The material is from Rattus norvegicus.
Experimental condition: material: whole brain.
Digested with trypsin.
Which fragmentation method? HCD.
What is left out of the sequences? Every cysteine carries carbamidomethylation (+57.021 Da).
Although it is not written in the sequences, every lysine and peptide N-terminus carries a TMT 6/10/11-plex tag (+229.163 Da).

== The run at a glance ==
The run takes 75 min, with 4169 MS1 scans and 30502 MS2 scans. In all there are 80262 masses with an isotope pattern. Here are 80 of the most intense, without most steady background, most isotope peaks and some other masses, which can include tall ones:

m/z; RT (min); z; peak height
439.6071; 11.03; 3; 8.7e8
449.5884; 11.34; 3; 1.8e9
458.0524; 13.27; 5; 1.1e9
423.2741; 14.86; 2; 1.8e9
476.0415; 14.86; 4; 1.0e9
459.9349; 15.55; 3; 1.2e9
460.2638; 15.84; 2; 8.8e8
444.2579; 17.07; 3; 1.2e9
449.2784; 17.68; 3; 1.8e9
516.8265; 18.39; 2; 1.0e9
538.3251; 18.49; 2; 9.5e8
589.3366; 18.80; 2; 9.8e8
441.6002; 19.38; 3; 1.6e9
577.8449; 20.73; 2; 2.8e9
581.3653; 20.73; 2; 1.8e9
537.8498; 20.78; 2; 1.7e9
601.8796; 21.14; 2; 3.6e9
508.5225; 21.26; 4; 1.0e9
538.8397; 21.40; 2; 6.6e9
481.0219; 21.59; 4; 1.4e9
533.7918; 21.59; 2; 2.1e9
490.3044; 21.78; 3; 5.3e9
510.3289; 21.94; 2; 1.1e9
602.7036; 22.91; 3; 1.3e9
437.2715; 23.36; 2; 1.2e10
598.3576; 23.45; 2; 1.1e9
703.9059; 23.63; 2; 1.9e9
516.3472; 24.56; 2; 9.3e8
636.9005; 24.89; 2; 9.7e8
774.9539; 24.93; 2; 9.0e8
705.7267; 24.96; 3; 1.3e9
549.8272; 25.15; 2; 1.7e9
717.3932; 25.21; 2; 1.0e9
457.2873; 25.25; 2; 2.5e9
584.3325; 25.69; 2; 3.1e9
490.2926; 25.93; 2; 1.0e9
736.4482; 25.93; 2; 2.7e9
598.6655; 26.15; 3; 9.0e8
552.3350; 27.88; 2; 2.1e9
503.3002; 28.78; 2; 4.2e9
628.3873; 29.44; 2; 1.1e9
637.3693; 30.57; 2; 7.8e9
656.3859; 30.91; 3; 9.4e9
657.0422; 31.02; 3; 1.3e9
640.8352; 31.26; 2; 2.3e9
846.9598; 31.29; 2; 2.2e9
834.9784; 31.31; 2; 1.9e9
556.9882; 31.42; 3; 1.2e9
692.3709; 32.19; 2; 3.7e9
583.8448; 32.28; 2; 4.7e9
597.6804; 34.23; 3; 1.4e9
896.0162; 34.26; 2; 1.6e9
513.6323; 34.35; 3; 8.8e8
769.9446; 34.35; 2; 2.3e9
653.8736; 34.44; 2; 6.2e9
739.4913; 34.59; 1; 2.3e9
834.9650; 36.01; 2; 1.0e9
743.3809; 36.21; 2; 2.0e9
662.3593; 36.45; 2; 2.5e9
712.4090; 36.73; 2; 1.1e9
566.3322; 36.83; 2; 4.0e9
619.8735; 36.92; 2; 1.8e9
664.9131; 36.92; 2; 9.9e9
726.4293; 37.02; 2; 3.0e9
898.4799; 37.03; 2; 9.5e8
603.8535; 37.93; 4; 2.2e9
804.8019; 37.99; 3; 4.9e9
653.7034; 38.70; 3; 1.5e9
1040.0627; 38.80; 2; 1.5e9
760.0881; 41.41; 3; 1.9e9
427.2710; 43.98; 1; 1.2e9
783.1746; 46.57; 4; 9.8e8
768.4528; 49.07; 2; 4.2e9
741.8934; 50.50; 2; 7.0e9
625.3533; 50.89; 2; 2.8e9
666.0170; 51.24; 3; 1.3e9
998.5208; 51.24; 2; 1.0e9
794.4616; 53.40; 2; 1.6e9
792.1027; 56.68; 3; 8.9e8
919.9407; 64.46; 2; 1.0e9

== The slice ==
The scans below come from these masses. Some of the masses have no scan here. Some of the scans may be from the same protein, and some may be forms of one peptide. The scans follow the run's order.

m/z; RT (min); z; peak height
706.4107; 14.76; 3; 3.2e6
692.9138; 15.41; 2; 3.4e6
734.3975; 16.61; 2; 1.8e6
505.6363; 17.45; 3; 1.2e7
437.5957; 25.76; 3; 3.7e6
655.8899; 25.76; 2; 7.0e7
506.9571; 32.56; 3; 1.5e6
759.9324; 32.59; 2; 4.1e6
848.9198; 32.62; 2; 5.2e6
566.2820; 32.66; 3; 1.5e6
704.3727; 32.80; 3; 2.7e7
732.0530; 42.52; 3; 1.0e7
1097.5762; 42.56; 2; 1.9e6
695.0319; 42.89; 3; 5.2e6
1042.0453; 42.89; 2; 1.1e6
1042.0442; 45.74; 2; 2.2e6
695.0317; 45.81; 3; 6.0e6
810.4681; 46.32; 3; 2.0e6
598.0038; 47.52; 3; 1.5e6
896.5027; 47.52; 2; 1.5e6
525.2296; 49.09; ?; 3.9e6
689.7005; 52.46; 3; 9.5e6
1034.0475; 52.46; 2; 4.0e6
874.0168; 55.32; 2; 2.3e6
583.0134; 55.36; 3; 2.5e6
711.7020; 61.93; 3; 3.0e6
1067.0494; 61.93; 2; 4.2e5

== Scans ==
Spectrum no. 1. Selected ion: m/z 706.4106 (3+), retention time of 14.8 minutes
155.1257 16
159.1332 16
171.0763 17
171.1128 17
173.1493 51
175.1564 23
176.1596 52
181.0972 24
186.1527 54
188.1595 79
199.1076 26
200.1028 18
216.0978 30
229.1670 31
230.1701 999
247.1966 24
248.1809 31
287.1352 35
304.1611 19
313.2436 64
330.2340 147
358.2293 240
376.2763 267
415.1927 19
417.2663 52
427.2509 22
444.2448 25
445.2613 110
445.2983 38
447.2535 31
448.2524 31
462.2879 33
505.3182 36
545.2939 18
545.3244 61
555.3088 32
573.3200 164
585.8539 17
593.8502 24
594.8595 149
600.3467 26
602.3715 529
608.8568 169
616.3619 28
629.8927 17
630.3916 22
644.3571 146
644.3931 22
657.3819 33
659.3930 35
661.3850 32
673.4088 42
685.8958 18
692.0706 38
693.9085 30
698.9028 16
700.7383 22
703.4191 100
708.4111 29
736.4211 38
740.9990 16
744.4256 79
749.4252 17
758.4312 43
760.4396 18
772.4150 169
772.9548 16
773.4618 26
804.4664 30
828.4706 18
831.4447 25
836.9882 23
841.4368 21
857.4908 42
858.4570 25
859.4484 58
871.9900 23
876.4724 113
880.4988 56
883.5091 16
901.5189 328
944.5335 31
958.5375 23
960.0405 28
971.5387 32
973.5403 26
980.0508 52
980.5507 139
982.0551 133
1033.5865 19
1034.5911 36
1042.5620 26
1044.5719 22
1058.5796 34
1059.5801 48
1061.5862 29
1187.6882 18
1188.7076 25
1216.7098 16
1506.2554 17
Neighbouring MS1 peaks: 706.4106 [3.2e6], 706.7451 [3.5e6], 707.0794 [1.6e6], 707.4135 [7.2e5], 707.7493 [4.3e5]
Peak labels:
376.2763,y1
505.3182,y2
602.3715,y3
703.4191,y4
804.4664,y5
901.5189,y6
629.8927,y7^2
673.4088,y8^2
772.9548,y10^2
836.9882,y11^2
880.4988,y12^2
358.2293,b1
445.2613,b2
573.3200,b3
644.3571,b4
772.4150,b5
859.4484,b6
1216.7098,b7
608.8568,b7^2
657.3819,b8^2
758.4312,b10^2
883.5091,y6-H2O
828.4706,y11-NH3^2
871.9900,y12-NH3^2
427.2509,b2-H2O
555.3088,b3-H2O
841.4368,b6-H2O
600.3467,b7-NH3^2
698.9028,b9-H2O^2
749.4252,b10-H2O^2
330.2340,a1
417.2663,a2
545.3244,a3
616.3619,a4
744.4256,a5
1188.7076,a7
700.7383,parent-NH3^3
171.1128,internal PT-CO
181.0972,internal PT-H2O
199.1076,internal PT
200.1028,internal QA
216.0978,internal SQ
287.1352,internal SQA
415.1927,internal SQAQ
445.2983,internal SK
644.3931,internal AQSK
230.1701,cleaved tag
630.3916,y7^2 M+1
773.4618,y10^2 M+1
Peptide: QSQAQSKPTTPEK (confidence 0.99)
Source protein: Brefeldin A-inhibited guanine nucleotide-exchange protein 2 (Arfgef2, Q7TSU1)

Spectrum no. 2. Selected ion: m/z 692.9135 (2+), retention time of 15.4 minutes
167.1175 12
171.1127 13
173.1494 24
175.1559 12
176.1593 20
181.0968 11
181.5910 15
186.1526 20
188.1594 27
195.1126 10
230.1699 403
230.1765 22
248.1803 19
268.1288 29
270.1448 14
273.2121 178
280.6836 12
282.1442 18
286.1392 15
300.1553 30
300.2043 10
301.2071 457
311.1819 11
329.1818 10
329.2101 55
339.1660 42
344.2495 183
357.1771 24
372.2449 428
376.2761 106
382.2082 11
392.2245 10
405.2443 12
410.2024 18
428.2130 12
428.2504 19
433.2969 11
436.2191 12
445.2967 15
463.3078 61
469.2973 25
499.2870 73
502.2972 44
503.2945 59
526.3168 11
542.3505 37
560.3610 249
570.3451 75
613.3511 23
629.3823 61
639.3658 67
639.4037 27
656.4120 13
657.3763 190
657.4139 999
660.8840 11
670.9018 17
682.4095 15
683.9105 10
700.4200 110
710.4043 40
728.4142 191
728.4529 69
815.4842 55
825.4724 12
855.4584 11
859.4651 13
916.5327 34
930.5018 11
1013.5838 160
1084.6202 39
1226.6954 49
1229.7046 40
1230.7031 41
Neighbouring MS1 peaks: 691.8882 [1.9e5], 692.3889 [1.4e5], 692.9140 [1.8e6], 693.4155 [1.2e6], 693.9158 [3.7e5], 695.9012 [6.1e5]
Peak labels:
376.2761,y1
463.3078,y2
560.3610,y3
657.4139,y4
728.4529,y5
815.4842,y6
916.5327,y7
1013.5838,y8
1084.6202,y9
301.2071,b1
372.2449,b2
469.2973,b3
570.3451,b4
657.3763,b5
728.4142,b6
825.4724,b7
445.2967,y2-H2O
542.3505,y3-H2O
639.4037,y4-H2O
639.3658,b5-H2O
710.4043,b6-H2O
273.2121,a1
344.2495,a2
629.3823,a5
700.4200,a6
683.9105,parent-H2O^2
167.1175,internal PP-CO
195.1126,internal PP
268.1288,internal PTS-H2O
270.1448,internal APT
282.1442,internal PPS
286.1392,internal PTS
357.1771,internal APTS
230.1699,cleaved tag
Peptide: AAPTSAPPSK (confidence 0.99)
Source protein: Protein Red (Ik, Q66HG8)

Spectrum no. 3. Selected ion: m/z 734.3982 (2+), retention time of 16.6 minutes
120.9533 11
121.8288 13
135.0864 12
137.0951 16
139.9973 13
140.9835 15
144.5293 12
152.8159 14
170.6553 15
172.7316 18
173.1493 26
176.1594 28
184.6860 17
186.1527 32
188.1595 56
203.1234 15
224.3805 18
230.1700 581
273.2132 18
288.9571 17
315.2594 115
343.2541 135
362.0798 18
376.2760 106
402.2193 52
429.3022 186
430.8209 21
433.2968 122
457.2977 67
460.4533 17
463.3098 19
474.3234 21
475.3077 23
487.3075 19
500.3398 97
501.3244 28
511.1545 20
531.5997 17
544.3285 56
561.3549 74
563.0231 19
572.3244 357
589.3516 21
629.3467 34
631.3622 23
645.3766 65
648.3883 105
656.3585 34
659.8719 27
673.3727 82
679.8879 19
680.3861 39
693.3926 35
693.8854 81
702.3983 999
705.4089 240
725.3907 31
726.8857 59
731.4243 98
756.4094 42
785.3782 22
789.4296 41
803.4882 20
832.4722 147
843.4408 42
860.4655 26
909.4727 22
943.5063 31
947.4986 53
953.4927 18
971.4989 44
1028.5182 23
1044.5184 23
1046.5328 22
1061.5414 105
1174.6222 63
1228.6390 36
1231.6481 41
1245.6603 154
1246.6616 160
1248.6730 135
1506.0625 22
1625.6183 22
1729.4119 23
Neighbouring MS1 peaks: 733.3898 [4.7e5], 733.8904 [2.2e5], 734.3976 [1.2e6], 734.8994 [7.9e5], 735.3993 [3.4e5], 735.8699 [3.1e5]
Peak labels:
376.2760,y1
433.2968,y2
561.3549,y3
648.3883,y4
343.2541,b1
457.2977,b2
572.3244,b3
673.3727,b4
631.3622,y4-NH3
731.4243,y5-CH4SO
832.4722,y6-CH4SO
947.4986,y7-CH4SO
1061.5414,y8-CH4SO
756.4094,b5-CH4SO
843.4408,b6-CH4SO
971.4989,b7-CH4SO
1028.5182,b8-CH4SO
315.2594,a1
429.3022,a2
544.3285,a3
645.3766,a4
702.3983,parent-CH4SO^2
725.3907,parent-H2O^2
230.1700,cleaved tag
Peptide: LNDTM(ox)SQGK (confidence 0.99)
Source protein: Arginine-hydroxylase NDUFAF5, mitochondrial (Ndufaf5, B2GV71)

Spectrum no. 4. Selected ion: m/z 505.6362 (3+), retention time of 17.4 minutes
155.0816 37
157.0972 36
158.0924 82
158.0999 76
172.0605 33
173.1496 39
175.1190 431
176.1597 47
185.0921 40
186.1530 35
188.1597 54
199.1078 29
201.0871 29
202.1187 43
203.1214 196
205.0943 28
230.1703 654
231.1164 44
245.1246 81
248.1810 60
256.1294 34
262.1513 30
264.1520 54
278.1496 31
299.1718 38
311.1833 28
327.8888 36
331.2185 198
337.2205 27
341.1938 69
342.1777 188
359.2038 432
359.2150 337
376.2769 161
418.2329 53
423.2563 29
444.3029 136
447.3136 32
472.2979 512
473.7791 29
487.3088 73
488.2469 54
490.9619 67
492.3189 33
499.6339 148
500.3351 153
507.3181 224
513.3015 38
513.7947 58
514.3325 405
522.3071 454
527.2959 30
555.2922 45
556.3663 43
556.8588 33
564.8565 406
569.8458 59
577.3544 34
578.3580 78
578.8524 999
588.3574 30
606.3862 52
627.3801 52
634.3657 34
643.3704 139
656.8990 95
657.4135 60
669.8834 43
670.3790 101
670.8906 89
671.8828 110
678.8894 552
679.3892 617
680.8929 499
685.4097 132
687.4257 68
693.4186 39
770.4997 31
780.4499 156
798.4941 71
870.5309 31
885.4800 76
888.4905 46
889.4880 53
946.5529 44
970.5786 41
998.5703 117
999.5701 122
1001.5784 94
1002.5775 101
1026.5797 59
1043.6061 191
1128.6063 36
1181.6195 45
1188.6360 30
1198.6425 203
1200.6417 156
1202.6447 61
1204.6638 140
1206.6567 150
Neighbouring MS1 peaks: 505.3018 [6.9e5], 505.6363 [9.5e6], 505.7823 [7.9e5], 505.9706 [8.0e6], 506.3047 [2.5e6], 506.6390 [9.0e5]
Peak labels:
175.1190,y1
262.1513,y2
359.2038,y3
488.2469,y4
423.2563,y5^2
946.5529,y6
473.7791,y6^2
1043.6061,y7
522.3071,y7^2
359.2150,b1
472.2979,b2
514.3325,b5^2
578.8524,b6^2
627.3801,b7^2
670.8906,b8^2
158.0924,y1-NH3
245.1246,y2-NH3
341.1938,y3-H2O
342.1777,y3-NH3
1026.5797,y7-NH3
513.3015,y7-H2O^2
513.7947,y7-NH3^2
569.8458,b6-H2O^2
331.2185,a1
444.3029,a2
499.6339,parent-H2O^3
157.0972,internal PS-CO
185.0921,internal PS
199.1078,internal PT
487.3088,internal KE
556.3663,internal PTK
588.3574,internal TKE
685.4097,internal PTKE
230.1703,cleaved tag
Peptide: ELPTKEPSR (confidence 0.99)
Source protein: Ataxin 2-like (Atxn2l, A0A0G2JYE0)

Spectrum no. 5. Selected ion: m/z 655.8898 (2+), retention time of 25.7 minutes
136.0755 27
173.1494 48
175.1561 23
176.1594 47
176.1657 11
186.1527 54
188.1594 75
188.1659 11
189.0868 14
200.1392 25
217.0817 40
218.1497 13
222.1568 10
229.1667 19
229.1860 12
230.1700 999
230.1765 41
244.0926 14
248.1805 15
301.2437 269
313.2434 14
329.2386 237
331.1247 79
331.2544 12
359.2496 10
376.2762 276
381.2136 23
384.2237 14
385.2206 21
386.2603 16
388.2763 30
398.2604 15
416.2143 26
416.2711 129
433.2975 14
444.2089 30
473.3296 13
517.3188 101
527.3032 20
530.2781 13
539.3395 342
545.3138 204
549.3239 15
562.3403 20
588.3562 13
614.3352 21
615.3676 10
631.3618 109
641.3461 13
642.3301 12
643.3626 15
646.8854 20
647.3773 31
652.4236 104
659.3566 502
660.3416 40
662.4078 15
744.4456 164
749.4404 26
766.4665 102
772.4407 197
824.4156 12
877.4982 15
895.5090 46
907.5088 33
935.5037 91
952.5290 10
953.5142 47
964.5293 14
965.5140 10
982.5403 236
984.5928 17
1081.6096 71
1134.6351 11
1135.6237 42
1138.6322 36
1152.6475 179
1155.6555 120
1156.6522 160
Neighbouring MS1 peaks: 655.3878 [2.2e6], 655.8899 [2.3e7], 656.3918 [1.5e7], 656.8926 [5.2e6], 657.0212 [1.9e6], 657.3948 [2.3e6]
Peak labels:
376.2762,y1
539.3395,y2
652.4236,y3
766.4665,y4
895.5090,y5
982.5403,y6
329.2386,b1
416.2711,b2
545.3138,b3
659.3566,b4
772.4407,b5
935.5037,b6
359.2496,y1-NH3
749.4404,y4-NH3
877.4982,y5-H2O
964.5293,y6-H2O
965.5140,y6-NH3
398.2604,b2-H2O
527.3032,b3-H2O
641.3461,b4-H2O
642.3301,b4-NH3
301.2437,a1
388.2763,a2
517.3188,a3
631.3618,a4
744.4456,a5
907.5088,a6
646.8854,parent-H2O^2
647.3773,parent-NH3^2
189.0868,internal SE-CO
217.0817,internal SE
244.0926,internal EN
331.1247,internal SEN
444.2089,internal SENI
136.0755,immonium Y
230.1700,cleaved tag
Peptide: VSENIYK (confidence 0.99)
Source protein: Leucine-rich PPR motif-containing protein, mitochondrial (Lrpprc, Q5SGE0)

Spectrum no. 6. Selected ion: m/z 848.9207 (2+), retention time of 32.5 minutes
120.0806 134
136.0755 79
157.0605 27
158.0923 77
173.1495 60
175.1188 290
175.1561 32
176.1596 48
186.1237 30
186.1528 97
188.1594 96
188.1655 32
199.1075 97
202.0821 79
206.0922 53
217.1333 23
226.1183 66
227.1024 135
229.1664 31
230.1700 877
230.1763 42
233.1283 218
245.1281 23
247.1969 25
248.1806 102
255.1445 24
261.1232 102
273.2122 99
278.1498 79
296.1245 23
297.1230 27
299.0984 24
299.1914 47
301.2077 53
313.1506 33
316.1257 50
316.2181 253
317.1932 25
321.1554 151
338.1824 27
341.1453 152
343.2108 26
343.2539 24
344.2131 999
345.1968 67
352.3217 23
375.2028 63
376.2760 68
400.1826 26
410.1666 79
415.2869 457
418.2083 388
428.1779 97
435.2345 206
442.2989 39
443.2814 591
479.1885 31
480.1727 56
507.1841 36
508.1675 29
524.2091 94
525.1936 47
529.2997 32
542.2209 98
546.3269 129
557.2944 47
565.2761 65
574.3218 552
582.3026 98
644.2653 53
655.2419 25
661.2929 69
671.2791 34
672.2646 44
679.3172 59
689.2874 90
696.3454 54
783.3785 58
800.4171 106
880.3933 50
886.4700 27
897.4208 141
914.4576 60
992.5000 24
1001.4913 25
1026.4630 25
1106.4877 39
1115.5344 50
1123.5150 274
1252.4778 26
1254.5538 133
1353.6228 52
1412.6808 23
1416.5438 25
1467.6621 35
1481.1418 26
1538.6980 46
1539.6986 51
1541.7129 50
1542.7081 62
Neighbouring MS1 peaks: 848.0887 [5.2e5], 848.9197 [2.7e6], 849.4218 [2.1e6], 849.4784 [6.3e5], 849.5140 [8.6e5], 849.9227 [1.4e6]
Peak labels:
175.1188,y1
338.1824,y2
435.2345,y3
582.3026,y4
696.3454,y5
783.3785,y6
897.4208,y7
1026.4630,y8
1123.5150,y9
1254.5538,y10
1353.6228,y11
344.2131,b1
443.2814,b2
574.3218,b3
800.4171,b5
914.4576,b6
1001.4913,b7
1115.5344,b8
158.0923,y1-NH3
321.1554,y2-NH3
418.2083,y3-NH3
565.2761,y4-NH3
679.3172,y5-NH3
880.3933,y7-NH3
1106.4877,y9-NH3
557.2944,b3-NH3
316.2181,a1
415.2869,a2
546.3269,a3
886.4700,a6
199.1075,internal PE-CO
202.0821,internal NS
217.1333,internal FP-CO
227.1024,internal PE
233.1283,internal PY-CO
245.1281,internal FP
261.1232,internal PY
316.1257,internal NSN
341.1453,internal PEN
428.1779,internal PENS
542.2209,internal PENSN
689.2874,internal PENSNF
120.0806,immonium F
136.0755,immonium Y
230.1700,cleaved tag
Peptide: NVMPENSNFPYR (confidence 0.99)
Source protein: Adenylate kinase 5 (Ak5, A0A8I6GL77)

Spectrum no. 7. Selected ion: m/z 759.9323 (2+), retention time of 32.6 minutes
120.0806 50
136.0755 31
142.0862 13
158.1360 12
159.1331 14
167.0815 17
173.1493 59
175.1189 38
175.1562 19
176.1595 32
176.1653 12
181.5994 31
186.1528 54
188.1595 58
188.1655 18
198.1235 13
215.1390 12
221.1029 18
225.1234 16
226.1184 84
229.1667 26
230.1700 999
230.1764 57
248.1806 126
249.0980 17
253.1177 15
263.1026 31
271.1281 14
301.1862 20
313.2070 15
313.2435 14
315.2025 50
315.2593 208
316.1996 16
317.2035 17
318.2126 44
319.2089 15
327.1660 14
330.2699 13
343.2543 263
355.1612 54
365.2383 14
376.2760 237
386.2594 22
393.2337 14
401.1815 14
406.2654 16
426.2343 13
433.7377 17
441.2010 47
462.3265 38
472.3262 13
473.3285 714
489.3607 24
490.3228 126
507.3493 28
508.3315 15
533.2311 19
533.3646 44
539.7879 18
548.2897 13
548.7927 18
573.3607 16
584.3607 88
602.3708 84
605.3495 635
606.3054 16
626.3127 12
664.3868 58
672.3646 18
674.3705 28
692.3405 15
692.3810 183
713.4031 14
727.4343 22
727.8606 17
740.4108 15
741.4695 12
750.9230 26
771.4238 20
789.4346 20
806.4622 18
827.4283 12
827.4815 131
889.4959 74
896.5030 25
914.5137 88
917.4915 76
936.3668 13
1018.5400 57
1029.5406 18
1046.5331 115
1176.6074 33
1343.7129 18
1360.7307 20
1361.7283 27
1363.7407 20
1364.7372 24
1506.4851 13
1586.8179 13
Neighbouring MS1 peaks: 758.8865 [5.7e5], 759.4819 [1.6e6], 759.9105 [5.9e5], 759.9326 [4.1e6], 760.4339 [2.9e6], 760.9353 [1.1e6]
Peak labels:
376.2760,y1
473.3285,y2
602.3708,y3
827.4815,y5
914.5137,y6
1029.5406,y7
1176.6074,y8
343.2543,b1
490.3228,b2
605.3495,b3
692.3810,b4
789.4346,b5
917.4915,b6
1046.5331,b7
584.3607,y3-H2O
713.4031,y4-NH3
896.5030,y6-H2O
674.3705,b4-H2O
771.4238,b5-H2O
315.2593,a1
462.3265,a2
664.3868,a4
889.4959,a6
1018.5400,a7
750.9230,parent-H2O^2
198.1235,internal PQ-CO
226.1184,internal PQ
263.1026,internal FD
355.1612,internal PQE
120.0806,immonium F
230.1700,cleaved tag
Peptide: LFDSPQEPK (confidence 0.99)
Source protein: DENN domain containing 4C (Dennd4c, A0ABK0L1E9)

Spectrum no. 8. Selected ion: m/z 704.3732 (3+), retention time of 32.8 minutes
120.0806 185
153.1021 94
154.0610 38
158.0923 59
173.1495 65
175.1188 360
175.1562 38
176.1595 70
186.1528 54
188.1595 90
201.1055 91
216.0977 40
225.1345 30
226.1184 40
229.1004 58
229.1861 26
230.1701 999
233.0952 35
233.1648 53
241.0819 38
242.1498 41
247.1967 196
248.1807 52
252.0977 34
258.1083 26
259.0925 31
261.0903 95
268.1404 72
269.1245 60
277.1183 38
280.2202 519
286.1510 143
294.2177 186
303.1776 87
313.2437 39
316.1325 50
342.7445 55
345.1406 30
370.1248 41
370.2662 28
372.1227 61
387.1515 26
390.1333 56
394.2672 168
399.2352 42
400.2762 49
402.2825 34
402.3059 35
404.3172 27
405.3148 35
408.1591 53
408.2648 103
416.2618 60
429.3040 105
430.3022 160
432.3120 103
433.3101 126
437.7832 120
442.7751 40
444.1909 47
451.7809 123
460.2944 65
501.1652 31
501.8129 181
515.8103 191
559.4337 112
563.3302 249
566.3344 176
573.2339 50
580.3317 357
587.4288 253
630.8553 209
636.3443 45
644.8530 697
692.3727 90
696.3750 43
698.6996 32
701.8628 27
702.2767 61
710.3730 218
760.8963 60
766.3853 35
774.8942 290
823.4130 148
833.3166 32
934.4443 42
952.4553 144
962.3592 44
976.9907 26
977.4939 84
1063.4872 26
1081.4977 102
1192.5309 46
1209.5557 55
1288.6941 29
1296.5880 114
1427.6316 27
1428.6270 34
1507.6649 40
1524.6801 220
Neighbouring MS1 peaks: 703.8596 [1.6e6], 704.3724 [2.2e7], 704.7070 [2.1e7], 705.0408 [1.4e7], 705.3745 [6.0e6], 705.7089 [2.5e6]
Peak labels:
175.1188,y1
303.1776,y2
416.2618,y3
563.3302,y4
692.3727,y5
823.4130,y6
952.4553,y7
1081.4977,y8
1209.5557,y9
1296.5880,y10
1427.6316,y11
1524.6801,y12
587.4288,b1
294.2177,b1^2
342.7445,b2^2
408.2648,b3^2
451.7809,b4^2
515.8103,b5^2
580.3317,b6^2
1288.6941,b7
644.8530,b7^2
710.3730,b8^2
774.8942,b9^2
158.0923,y1-NH3
286.1510,y2-NH3
399.2352,y3-NH3
934.4443,y7-H2O
1063.4872,y8-H2O
1192.5309,y9-NH3
1507.6649,y12-NH3
442.7751,b4-H2O^2
636.3443,b7-NH3^2
701.8628,b8-NH3^2
766.3853,b9-NH3^2
559.4337,a1
698.6996,parent-NH3^3
201.1055,internal PM-CO
216.0977,internal SQ
229.1004,internal PM
233.0952,internal EM-CO
241.0819,internal EE-H2O
242.1498,internal IQ
258.1083,internal QE
259.0925,internal EE
261.0903,internal EM
277.1183,internal EF
316.1325,internal PMS
345.1406,internal SQE
372.1227,internal EEM-H2O
387.1515,internal QEE
390.1333,internal EEM
408.1591,internal MEF
444.1909,internal PMSQ
573.2339,internal PMSQE
702.2767,internal PMSQEE
120.0806,immonium F
230.1701,cleaved tag
1428.6270,y11 M+1
Peptide: KPMSQEEMEFIQR (confidence 0.99)
Source protein: Alpha-ketoglutarate dehydrogenase subunit 4 (Kgd4, A0A8I6GIV1)

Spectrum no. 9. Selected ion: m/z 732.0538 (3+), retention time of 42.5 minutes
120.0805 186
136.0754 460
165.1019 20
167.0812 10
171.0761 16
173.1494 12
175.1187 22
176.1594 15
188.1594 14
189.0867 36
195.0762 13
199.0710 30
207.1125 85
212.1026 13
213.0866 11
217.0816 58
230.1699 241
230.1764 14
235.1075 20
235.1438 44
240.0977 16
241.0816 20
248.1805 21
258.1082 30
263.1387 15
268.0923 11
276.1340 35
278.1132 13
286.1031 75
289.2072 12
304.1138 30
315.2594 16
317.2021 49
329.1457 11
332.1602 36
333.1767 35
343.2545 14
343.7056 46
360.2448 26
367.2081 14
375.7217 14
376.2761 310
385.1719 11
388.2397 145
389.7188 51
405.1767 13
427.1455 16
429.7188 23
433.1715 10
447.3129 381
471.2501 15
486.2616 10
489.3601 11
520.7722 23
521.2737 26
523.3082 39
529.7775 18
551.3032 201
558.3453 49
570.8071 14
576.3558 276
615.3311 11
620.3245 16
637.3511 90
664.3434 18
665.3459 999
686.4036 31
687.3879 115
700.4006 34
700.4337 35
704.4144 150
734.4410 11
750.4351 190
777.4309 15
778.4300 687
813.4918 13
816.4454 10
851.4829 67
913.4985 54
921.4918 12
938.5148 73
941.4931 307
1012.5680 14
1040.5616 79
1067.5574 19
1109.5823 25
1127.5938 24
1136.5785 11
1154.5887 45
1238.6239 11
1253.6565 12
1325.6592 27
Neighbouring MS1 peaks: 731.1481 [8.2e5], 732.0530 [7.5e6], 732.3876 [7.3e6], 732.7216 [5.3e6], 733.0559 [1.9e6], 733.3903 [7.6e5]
Peak labels:
376.2761,y1
447.3129,y2
576.3558,y3
704.4144,y4
851.4829,y5
938.5148,y6
1067.5574,y7
1154.5887,y8
1253.6565,y9
317.2021,b1
388.2397,b2
551.3032,b3
665.3459,b4
778.4300,b5
941.4931,b6
1040.5616,b7
1127.5938,b8
558.3453,y3-H2O
686.4036,y4-H2O
687.3879,y4-NH3
343.7056,y4-H2O^2
921.4918,y6-NH3
1136.5785,y8-H2O
1109.5823,b8-H2O
1238.6239,b9-H2O
1325.6592,b10-H2O
289.2072,a1
360.2448,a2
523.3082,a3
637.3511,a4
750.4351,a5
913.4985,a6
1012.5680,a7
189.0867,internal SE-CO
199.0710,internal SE-H2O
207.1125,internal AY-CO
217.0816,internal SE
235.1075,internal AY
235.1438,internal YV-CO
240.0977,internal QE-H2O
258.1082,internal QE
263.1387,internal YV
276.1340,internal FQ
278.1132,internal YN
286.1031,internal SES-H2O
304.1138,internal SES
329.1457,internal QEA
405.1767,internal FQE
120.0805,immonium F
136.0754,immonium Y
230.1699,cleaved tag
Peptide: SAYNIYVSESFQEAK (confidence 0.99)
Source protein: Transcription factor A, mitochondrial (Tfam, Q91ZW1)

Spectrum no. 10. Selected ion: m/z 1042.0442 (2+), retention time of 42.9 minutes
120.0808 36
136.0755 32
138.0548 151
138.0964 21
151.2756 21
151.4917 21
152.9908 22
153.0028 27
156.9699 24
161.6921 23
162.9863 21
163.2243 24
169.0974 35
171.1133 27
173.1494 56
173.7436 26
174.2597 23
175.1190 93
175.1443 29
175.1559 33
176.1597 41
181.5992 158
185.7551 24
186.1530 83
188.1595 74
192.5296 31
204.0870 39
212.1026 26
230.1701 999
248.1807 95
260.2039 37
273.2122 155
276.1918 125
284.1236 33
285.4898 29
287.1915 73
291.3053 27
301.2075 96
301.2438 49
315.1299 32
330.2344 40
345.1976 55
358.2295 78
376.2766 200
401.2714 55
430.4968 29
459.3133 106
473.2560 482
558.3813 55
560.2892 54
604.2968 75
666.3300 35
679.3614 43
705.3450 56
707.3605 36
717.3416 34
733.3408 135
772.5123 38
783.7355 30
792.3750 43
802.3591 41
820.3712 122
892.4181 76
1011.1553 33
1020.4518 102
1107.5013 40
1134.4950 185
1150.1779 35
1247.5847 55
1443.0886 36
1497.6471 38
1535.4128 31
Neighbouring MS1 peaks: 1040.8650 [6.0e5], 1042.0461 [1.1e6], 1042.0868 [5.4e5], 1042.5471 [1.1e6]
Peak labels:
376.2766,y1
301.2075,b1
358.2295,b2
473.2560,b3
604.2968,b4
733.3408,b5
820.3712,b6
1020.4518,b8
1134.4950,b9
1247.5847,b10
459.3133,y2-CH4SO
558.3813,y3-CH4SO
772.5123,y5-CH4SO
802.3591,b6-H2O
273.2122,a1
330.2344,a2
705.3450,a5
792.3750,a6
315.1299,internal AEN
230.1701,cleaved tag
Peptide: AGDMESAENILTVM(ox)K (confidence 0.99)
Source protein: Leucine-rich PPR motif-containing protein, mitochondrial (Lrpprc, Q5SGE0)

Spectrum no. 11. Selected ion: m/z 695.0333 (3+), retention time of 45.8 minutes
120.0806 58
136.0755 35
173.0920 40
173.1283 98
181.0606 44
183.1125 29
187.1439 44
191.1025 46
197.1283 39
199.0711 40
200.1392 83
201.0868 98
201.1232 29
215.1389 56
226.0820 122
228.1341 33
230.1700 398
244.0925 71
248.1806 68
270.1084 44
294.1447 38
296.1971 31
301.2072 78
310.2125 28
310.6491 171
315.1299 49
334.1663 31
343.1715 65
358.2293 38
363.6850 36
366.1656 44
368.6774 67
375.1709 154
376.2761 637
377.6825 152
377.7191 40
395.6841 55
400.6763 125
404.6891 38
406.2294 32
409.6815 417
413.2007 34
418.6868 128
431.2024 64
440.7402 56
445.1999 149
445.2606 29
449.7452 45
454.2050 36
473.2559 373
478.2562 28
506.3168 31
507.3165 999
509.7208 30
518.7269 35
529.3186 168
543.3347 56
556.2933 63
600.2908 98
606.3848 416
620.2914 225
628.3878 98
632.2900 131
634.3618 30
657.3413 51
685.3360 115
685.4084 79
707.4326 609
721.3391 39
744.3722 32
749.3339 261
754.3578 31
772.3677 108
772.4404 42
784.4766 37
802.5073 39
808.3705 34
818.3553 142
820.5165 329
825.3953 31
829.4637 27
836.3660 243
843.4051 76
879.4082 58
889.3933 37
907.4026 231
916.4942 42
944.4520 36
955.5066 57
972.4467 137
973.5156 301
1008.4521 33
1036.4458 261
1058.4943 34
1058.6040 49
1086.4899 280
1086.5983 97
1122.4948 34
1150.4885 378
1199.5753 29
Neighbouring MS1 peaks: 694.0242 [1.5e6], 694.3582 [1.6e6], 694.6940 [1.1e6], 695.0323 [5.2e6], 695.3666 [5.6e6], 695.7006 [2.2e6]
The same neutral mass as scan 10, at another charge, but 3 min later. A modification may sit on another residue here, which would move the fragments between the two sites. Shared peaks include that scan's b1, b2, b3 and y1.
Peak labels:
376.2761,y1
507.3165,y2
606.3848,y3
707.4326,y4
820.5165,y5
301.2072,b1
358.2293,b2
473.2559,b3
620.2914,b4
749.3339,b5
836.3660,b6
907.4026,b7
1036.4458,b8
1150.4885,b9
802.5073,y5-H2O
556.2933,b4-CH4SO
685.3360,b5-CH4SO
772.3677,b6-CH4SO
818.3553,b6-H2O
843.4051,b7-CH4SO
889.3933,b7-H2O
972.4467,b8-CH4SO
1086.4899,b9-CH4SO
1199.5753,b10-CH4SO
445.2606,a3
721.3391,a5
808.3705,a6
879.4082,a7
1008.4521,a8
1122.4948,a9
173.0920,internal AE-CO
173.1283,internal TV-CO
183.1125,internal TV-H2O
187.1439,internal LT-CO
197.1283,internal LT-H2O
200.1392,internal NI-CO
201.0868,internal AE
201.1232,internal TV
215.1389,internal LT
226.0820,internal EN-H2O
228.1341,internal NI
244.0925,internal EN
315.1299,internal AEN
230.1700,cleaved tag
Peptide: AGDM(ox)ESAENILTVMK (confidence 0.99)
Source protein: Leucine-rich PPR motif-containing protein, mitochondrial (Lrpprc, Q5SGE0)

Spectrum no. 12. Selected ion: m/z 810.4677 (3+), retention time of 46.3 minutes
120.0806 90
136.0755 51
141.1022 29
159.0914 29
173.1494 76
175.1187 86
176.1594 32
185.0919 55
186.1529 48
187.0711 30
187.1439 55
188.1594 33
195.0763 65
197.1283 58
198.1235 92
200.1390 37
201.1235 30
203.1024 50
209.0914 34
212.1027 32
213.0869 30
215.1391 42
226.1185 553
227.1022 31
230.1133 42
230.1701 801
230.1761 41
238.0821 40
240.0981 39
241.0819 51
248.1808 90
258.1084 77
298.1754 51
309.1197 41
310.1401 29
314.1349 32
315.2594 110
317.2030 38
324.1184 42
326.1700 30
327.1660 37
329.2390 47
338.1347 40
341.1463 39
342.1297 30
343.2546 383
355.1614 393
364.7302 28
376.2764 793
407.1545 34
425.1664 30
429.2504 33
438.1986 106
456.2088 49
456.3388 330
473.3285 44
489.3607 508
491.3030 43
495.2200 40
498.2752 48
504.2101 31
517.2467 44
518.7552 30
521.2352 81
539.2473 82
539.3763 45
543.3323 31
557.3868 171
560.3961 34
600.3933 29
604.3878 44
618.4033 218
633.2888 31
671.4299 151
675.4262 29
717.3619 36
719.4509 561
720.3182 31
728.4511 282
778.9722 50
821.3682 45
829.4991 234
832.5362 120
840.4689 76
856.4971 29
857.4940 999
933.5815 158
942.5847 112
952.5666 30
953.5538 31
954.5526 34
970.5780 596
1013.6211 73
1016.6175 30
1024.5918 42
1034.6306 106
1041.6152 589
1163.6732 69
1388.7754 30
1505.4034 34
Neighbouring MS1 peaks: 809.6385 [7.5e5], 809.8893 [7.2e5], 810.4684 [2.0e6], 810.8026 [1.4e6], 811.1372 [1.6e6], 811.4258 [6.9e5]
Peak labels:
376.2764,y1
489.3607,y2
618.4033,y3
719.4509,y4
832.5362,y5
933.5815,y6
1034.6306,y7
1163.6732,y8
1388.7754,y10
343.2546,b1
456.3388,b2
557.3868,b3
671.4299,b4
728.4511,b5
857.4940,b6
970.5780,b7
1041.6152,b8
600.3933,y3-H2O
1016.6175,y7-H2O
539.3763,b3-H2O
840.4689,b6-NH3
952.5666,b7-H2O
953.5538,b7-NH3
1024.5918,b8-NH3
315.2594,a1
829.4991,a6
942.5847,a7
1013.6211,a8
185.0919,internal TT-H2O
187.0711,internal GE
187.1439,internal IT-CO
197.1283,internal IT-H2O
198.1235,internal PQ-CO
203.1024,internal TT
215.1391,internal IT
226.1185,internal PQ
230.1133,internal QE-CO
240.0981,internal QE-H2O
258.1084,internal QE
355.1614,internal PQE
456.2088,internal PQET
230.1701,cleaved tag
954.5526,b7-NH3 M+1
Peptide: IITNGELAPQETTITEIK (confidence 0.99)
Source protein: Adenylate kinase 5 (Ak5, A0A8I6GL77)

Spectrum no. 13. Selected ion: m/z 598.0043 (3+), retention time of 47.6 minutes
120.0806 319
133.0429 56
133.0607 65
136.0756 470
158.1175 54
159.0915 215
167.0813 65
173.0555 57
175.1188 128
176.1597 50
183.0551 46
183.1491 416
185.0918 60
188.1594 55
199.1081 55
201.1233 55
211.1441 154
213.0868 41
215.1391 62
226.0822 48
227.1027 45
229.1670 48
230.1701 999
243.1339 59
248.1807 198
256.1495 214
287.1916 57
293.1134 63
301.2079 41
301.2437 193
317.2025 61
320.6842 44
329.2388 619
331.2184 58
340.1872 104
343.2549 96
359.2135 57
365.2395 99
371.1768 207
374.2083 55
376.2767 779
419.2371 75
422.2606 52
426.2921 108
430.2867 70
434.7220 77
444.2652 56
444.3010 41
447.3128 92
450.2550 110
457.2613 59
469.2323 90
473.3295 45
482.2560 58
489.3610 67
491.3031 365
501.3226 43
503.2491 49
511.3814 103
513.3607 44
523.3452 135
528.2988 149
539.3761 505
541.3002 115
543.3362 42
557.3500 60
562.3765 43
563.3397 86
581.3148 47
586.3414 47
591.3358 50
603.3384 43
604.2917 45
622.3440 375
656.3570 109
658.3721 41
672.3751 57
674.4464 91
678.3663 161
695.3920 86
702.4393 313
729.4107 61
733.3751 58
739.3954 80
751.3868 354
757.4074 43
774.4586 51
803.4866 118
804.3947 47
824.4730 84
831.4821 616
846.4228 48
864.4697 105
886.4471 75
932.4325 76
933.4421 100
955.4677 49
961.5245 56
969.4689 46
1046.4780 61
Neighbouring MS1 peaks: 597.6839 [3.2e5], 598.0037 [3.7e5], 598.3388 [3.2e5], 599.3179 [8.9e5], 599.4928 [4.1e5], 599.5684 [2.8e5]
Peak labels:
376.2767,y1
491.3031,y2
622.3440,y3
751.3868,y4
864.4697,y5
961.5245,y6
329.2388,b1
426.2921,b2
539.3761,b3
702.4393,b4
831.4821,b5
733.3751,y4-H2O
301.2437,a1
511.3814,a3
674.4464,a4
803.4866,a5
340.1872,internal EPL
374.2083,internal PIY
469.2323,internal EPLE
503.2491,internal PIYE
136.0756,immonium Y
230.1701,cleaved tag
Peptide: VPIYEPLEMDK (confidence 0.99)
Source protein: 5'-nucleotidase (Nt5e, P21588)

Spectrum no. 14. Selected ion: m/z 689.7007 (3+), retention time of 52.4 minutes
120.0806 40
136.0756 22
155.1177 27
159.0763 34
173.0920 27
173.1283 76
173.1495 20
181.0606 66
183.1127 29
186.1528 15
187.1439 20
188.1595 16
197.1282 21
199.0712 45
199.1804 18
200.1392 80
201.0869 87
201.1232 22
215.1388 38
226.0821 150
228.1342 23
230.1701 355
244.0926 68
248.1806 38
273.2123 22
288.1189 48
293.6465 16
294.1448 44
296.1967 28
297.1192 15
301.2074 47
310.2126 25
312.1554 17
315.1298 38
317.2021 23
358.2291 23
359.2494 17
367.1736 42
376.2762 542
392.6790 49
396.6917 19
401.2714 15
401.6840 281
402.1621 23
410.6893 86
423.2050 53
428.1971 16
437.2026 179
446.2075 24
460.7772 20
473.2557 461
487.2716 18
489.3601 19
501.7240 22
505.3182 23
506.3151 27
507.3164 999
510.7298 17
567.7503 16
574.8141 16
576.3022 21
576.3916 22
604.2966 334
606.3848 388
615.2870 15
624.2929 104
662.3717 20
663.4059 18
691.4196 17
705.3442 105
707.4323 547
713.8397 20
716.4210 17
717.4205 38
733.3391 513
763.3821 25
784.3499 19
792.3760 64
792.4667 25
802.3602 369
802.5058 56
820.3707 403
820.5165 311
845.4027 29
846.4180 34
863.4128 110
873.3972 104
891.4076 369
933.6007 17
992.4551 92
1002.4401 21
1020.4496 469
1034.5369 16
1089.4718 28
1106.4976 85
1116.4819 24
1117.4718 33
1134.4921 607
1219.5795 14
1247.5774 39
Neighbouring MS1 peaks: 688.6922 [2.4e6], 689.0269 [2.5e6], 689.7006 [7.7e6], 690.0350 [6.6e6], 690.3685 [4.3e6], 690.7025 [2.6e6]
Compared with scan 10, the neutral mass is about 15.99 Da lighter. Recurring here: that scan's b3, b4, b5, b6, b8, b9, b10 and y1.
Peak labels:
376.2762,y1
507.3164,y2
606.3848,y3
707.4323,y4
820.5165,y5
933.6007,y6
301.2074,b1
358.2291,b2
473.2557,b3
604.2966,b4
733.3391,b5
820.3707,b6
891.4076,b7
1020.4496,b8
1134.4921,b9
1247.5774,b10
359.2494,y1-NH3
802.5058,y5-H2O
802.3602,b6-H2O
873.3972,b7-H2O
1002.4401,b8-H2O
1116.4819,b9-H2O
1117.4718,b9-NH3
273.2123,a1
576.3022,a4
705.3442,a5
792.3760,a6
863.4128,a7
992.4551,a8
1106.4976,a9
1219.5795,a10
159.0763,internal SA
173.0920,internal AE-CO
173.1283,internal TV-CO
183.1127,internal TV-H2O
187.1439,internal LT-CO
197.1282,internal LT-H2O
200.1392,internal NI-CO
201.0869,internal AE
201.1232,internal TV
215.1388,internal LT
226.0821,internal EN-H2O
228.1342,internal NI
244.0926,internal EN
288.1189,internal ESA
297.1192,internal AEN-H2O
315.1298,internal AEN
402.1621,internal SAEN
230.1701,cleaved tag
Peptide: AGDMESAENILTVMK (confidence 0.99)
Source protein: Leucine-rich PPR motif-containing protein, mitochondrial (Lrpprc, Q5SGE0)

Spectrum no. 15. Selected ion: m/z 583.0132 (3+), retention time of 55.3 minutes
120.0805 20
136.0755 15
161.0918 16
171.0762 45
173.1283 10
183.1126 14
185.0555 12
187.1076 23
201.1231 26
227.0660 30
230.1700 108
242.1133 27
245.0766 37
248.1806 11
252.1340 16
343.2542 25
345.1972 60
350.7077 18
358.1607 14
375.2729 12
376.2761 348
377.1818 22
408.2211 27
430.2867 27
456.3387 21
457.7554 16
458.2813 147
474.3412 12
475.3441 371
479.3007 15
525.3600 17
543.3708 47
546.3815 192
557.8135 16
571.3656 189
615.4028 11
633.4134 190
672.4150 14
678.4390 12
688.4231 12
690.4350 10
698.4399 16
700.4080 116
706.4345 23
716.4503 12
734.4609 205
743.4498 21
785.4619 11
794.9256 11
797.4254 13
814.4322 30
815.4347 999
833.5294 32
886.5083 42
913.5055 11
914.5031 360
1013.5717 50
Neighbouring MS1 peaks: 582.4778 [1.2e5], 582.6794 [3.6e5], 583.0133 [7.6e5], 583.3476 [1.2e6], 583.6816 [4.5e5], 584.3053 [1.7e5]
Peak labels:
376.2761,y1
475.3441,y2
546.3815,y3
633.4134,y4
734.4609,y5
833.5294,y6
345.1972,b1
458.2813,b2
571.3656,b3
700.4080,b4
815.4347,b5
914.5031,b6
1013.5717,b7
615.4028,y4-H2O
716.4503,y5-H2O
797.4254,b5-H2O
430.2867,a2
543.3708,a3
672.4150,a4
886.5083,a6
173.1283,internal VT-CO
183.1126,internal VT-H2O
201.1231,internal VT
227.0660,internal ED-H2O
245.0766,internal ED
358.1607,internal LED
230.1700,cleaved tag
Peptide: DILEDVVTSAVK (confidence 0.99)
Source protein: Brefeldin A-inhibited guanine nucleotide-exchange protein 2 (Arfgef2, Q7TSU1)

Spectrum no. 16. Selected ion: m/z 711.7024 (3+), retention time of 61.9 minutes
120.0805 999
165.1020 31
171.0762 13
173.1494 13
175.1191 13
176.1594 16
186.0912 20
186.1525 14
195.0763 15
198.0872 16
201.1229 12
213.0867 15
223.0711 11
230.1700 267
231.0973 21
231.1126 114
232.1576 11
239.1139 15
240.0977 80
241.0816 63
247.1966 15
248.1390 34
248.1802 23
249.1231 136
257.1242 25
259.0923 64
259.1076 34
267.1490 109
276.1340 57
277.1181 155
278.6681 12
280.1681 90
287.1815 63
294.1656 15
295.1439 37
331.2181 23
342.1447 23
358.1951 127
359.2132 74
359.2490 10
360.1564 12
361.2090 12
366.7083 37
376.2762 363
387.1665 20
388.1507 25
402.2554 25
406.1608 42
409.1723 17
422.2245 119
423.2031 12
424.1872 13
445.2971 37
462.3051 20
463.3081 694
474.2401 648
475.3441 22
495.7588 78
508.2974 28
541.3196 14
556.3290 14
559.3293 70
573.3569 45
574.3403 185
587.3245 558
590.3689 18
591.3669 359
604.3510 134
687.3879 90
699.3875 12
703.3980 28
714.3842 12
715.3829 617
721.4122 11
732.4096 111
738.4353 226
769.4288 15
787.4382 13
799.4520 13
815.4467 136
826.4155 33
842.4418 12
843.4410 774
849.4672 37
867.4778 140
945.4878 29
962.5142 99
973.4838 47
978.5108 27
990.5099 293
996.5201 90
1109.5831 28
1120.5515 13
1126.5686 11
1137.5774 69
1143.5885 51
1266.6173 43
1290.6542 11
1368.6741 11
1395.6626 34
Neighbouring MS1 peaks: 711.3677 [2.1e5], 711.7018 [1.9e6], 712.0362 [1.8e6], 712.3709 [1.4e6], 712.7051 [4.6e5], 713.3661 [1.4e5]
Peak labels:
376.2762,y1
463.3081,y2
232.1576,y2^2
591.3669,y3
738.4353,y4
867.4778,y5
996.5201,y6
1143.5885,y7
1290.6542,y8
359.2132,b1
474.2401,b2
587.3245,b3
715.3829,b4
843.4410,b5
990.5099,b6
1137.5774,b7
1266.6173,b8
1395.6626,b9
359.2490,y1-NH3
445.2971,y2-H2O
573.3569,y3-H2O
574.3403,y3-NH3
287.1815,y3-H2O^2
721.4122,y4-NH3
361.2090,y4-NH3^2
849.4672,y5-H2O
978.5108,y6-H2O
1126.5686,y7-NH3
826.4155,b5-NH3
973.4838,b6-NH3
1120.5515,b7-NH3
331.2181,a1
559.3293,a3
687.3879,a4
815.4467,a5
962.5142,a6
1109.5831,a7
231.0973,internal EE-CO
241.0816,internal EE-H2O
248.1390,internal QF-CO
249.1231,internal FE-CO
257.1242,internal QQ
259.0923,internal EE
259.1076,internal FE-H2O
267.1490,internal FF-CO
276.1340,internal QF
277.1181,internal FE
295.1439,internal FF
388.1507,internal FEE-H2O
406.1608,internal FEE
423.2031,internal QFF
424.1872,internal FFE
120.0805,immonium F
230.1700,cleaved tag
Peptide: EDIQQFFEEFQSK (confidence 0.99)
Source protein: Putative E3 ubiquitin-protein ligase UBR7 (Ubr7, F7F1G3)

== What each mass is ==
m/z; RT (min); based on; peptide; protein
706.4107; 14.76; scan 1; QSQAQSKPTTPEK; Arfgef2
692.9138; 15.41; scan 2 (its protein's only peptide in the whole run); AAPTSAPPSK; Ik (rests on one peptide)
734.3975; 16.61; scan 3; LNDTM(ox)SQGK; Ndufaf5
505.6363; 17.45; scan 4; ELPTKEPSR; Atxn2l
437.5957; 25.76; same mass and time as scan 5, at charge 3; VSENIYK; Lrpprc
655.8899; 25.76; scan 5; VSENIYK; Lrpprc
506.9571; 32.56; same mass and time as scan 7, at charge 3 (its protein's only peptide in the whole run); LFDSPQEPK; Dennd4c (rests on one peptide)
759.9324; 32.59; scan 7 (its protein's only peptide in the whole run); LFDSPQEPK; Dennd4c (rests on one peptide)
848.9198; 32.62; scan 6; NVMPENSNFPYR; Ak5
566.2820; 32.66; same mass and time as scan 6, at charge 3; NVMPENSNFPYR; Ak5
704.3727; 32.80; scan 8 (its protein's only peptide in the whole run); KPMSQEEMEFIQR; Kgd4 (rests on one peptide)
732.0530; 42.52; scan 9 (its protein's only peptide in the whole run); SAYNIYVSESFQEAK; Tfam (rests on one peptide)
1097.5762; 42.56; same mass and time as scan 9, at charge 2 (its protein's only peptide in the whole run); SAYNIYVSESFQEAK; Tfam (rests on one peptide)
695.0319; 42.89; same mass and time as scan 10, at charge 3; AGDMESAENILTVM(ox)K; Lrpprc
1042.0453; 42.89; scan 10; AGDMESAENILTVM(ox)K; Lrpprc
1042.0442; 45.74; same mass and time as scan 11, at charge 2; AGDM(ox)ESAENILTVMK; Lrpprc
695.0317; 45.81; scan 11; AGDM(ox)ESAENILTVMK; Lrpprc
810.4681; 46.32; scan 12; IITNGELAPQETTITEIK; Ak5
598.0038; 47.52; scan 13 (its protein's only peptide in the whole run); VPIYEPLEMDK; Nt5e (rests on one peptide)
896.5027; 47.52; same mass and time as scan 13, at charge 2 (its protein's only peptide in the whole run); VPIYEPLEMDK; Nt5e (rests on one peptide)
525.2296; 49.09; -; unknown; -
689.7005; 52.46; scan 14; AGDMESAENILTVMK; Lrpprc
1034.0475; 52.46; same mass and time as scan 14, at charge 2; AGDMESAENILTVMK; Lrpprc
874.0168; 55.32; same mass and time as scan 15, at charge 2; DILEDVVTSAVK; Arfgef2
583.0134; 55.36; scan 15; DILEDVVTSAVK; Arfgef2
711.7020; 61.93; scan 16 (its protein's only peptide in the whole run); EDIQQFFEEFQSK; Ubr7 (rests on one peptide)
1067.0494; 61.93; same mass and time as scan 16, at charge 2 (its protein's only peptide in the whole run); EDIQQFFEEFQSK; Ubr7 (rests on one peptide)

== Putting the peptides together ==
- Scans 1 and 15: 2 peptides of Brefeldin A-inhibited guanine nucleotide-exchange protein 2 (Arfgef2, Q7TSU1). These scans cover residues 235-247 and 298-309 of its 1791 residues.
- Scans 5, 10, 11 and 14: 2 peptides of Leucine-rich PPR motif-containing protein, mitochondrial (Lrpprc, Q5SGE0). These scans cover residues 244-258 and 617-623 of its 1392 residues.
- Scans 6 and 12: 2 peptides of Adenylate kinase 5 (Ak5, A0A8I6GL77). These scans cover residues 138-149 and 242-259 of its 618 residues.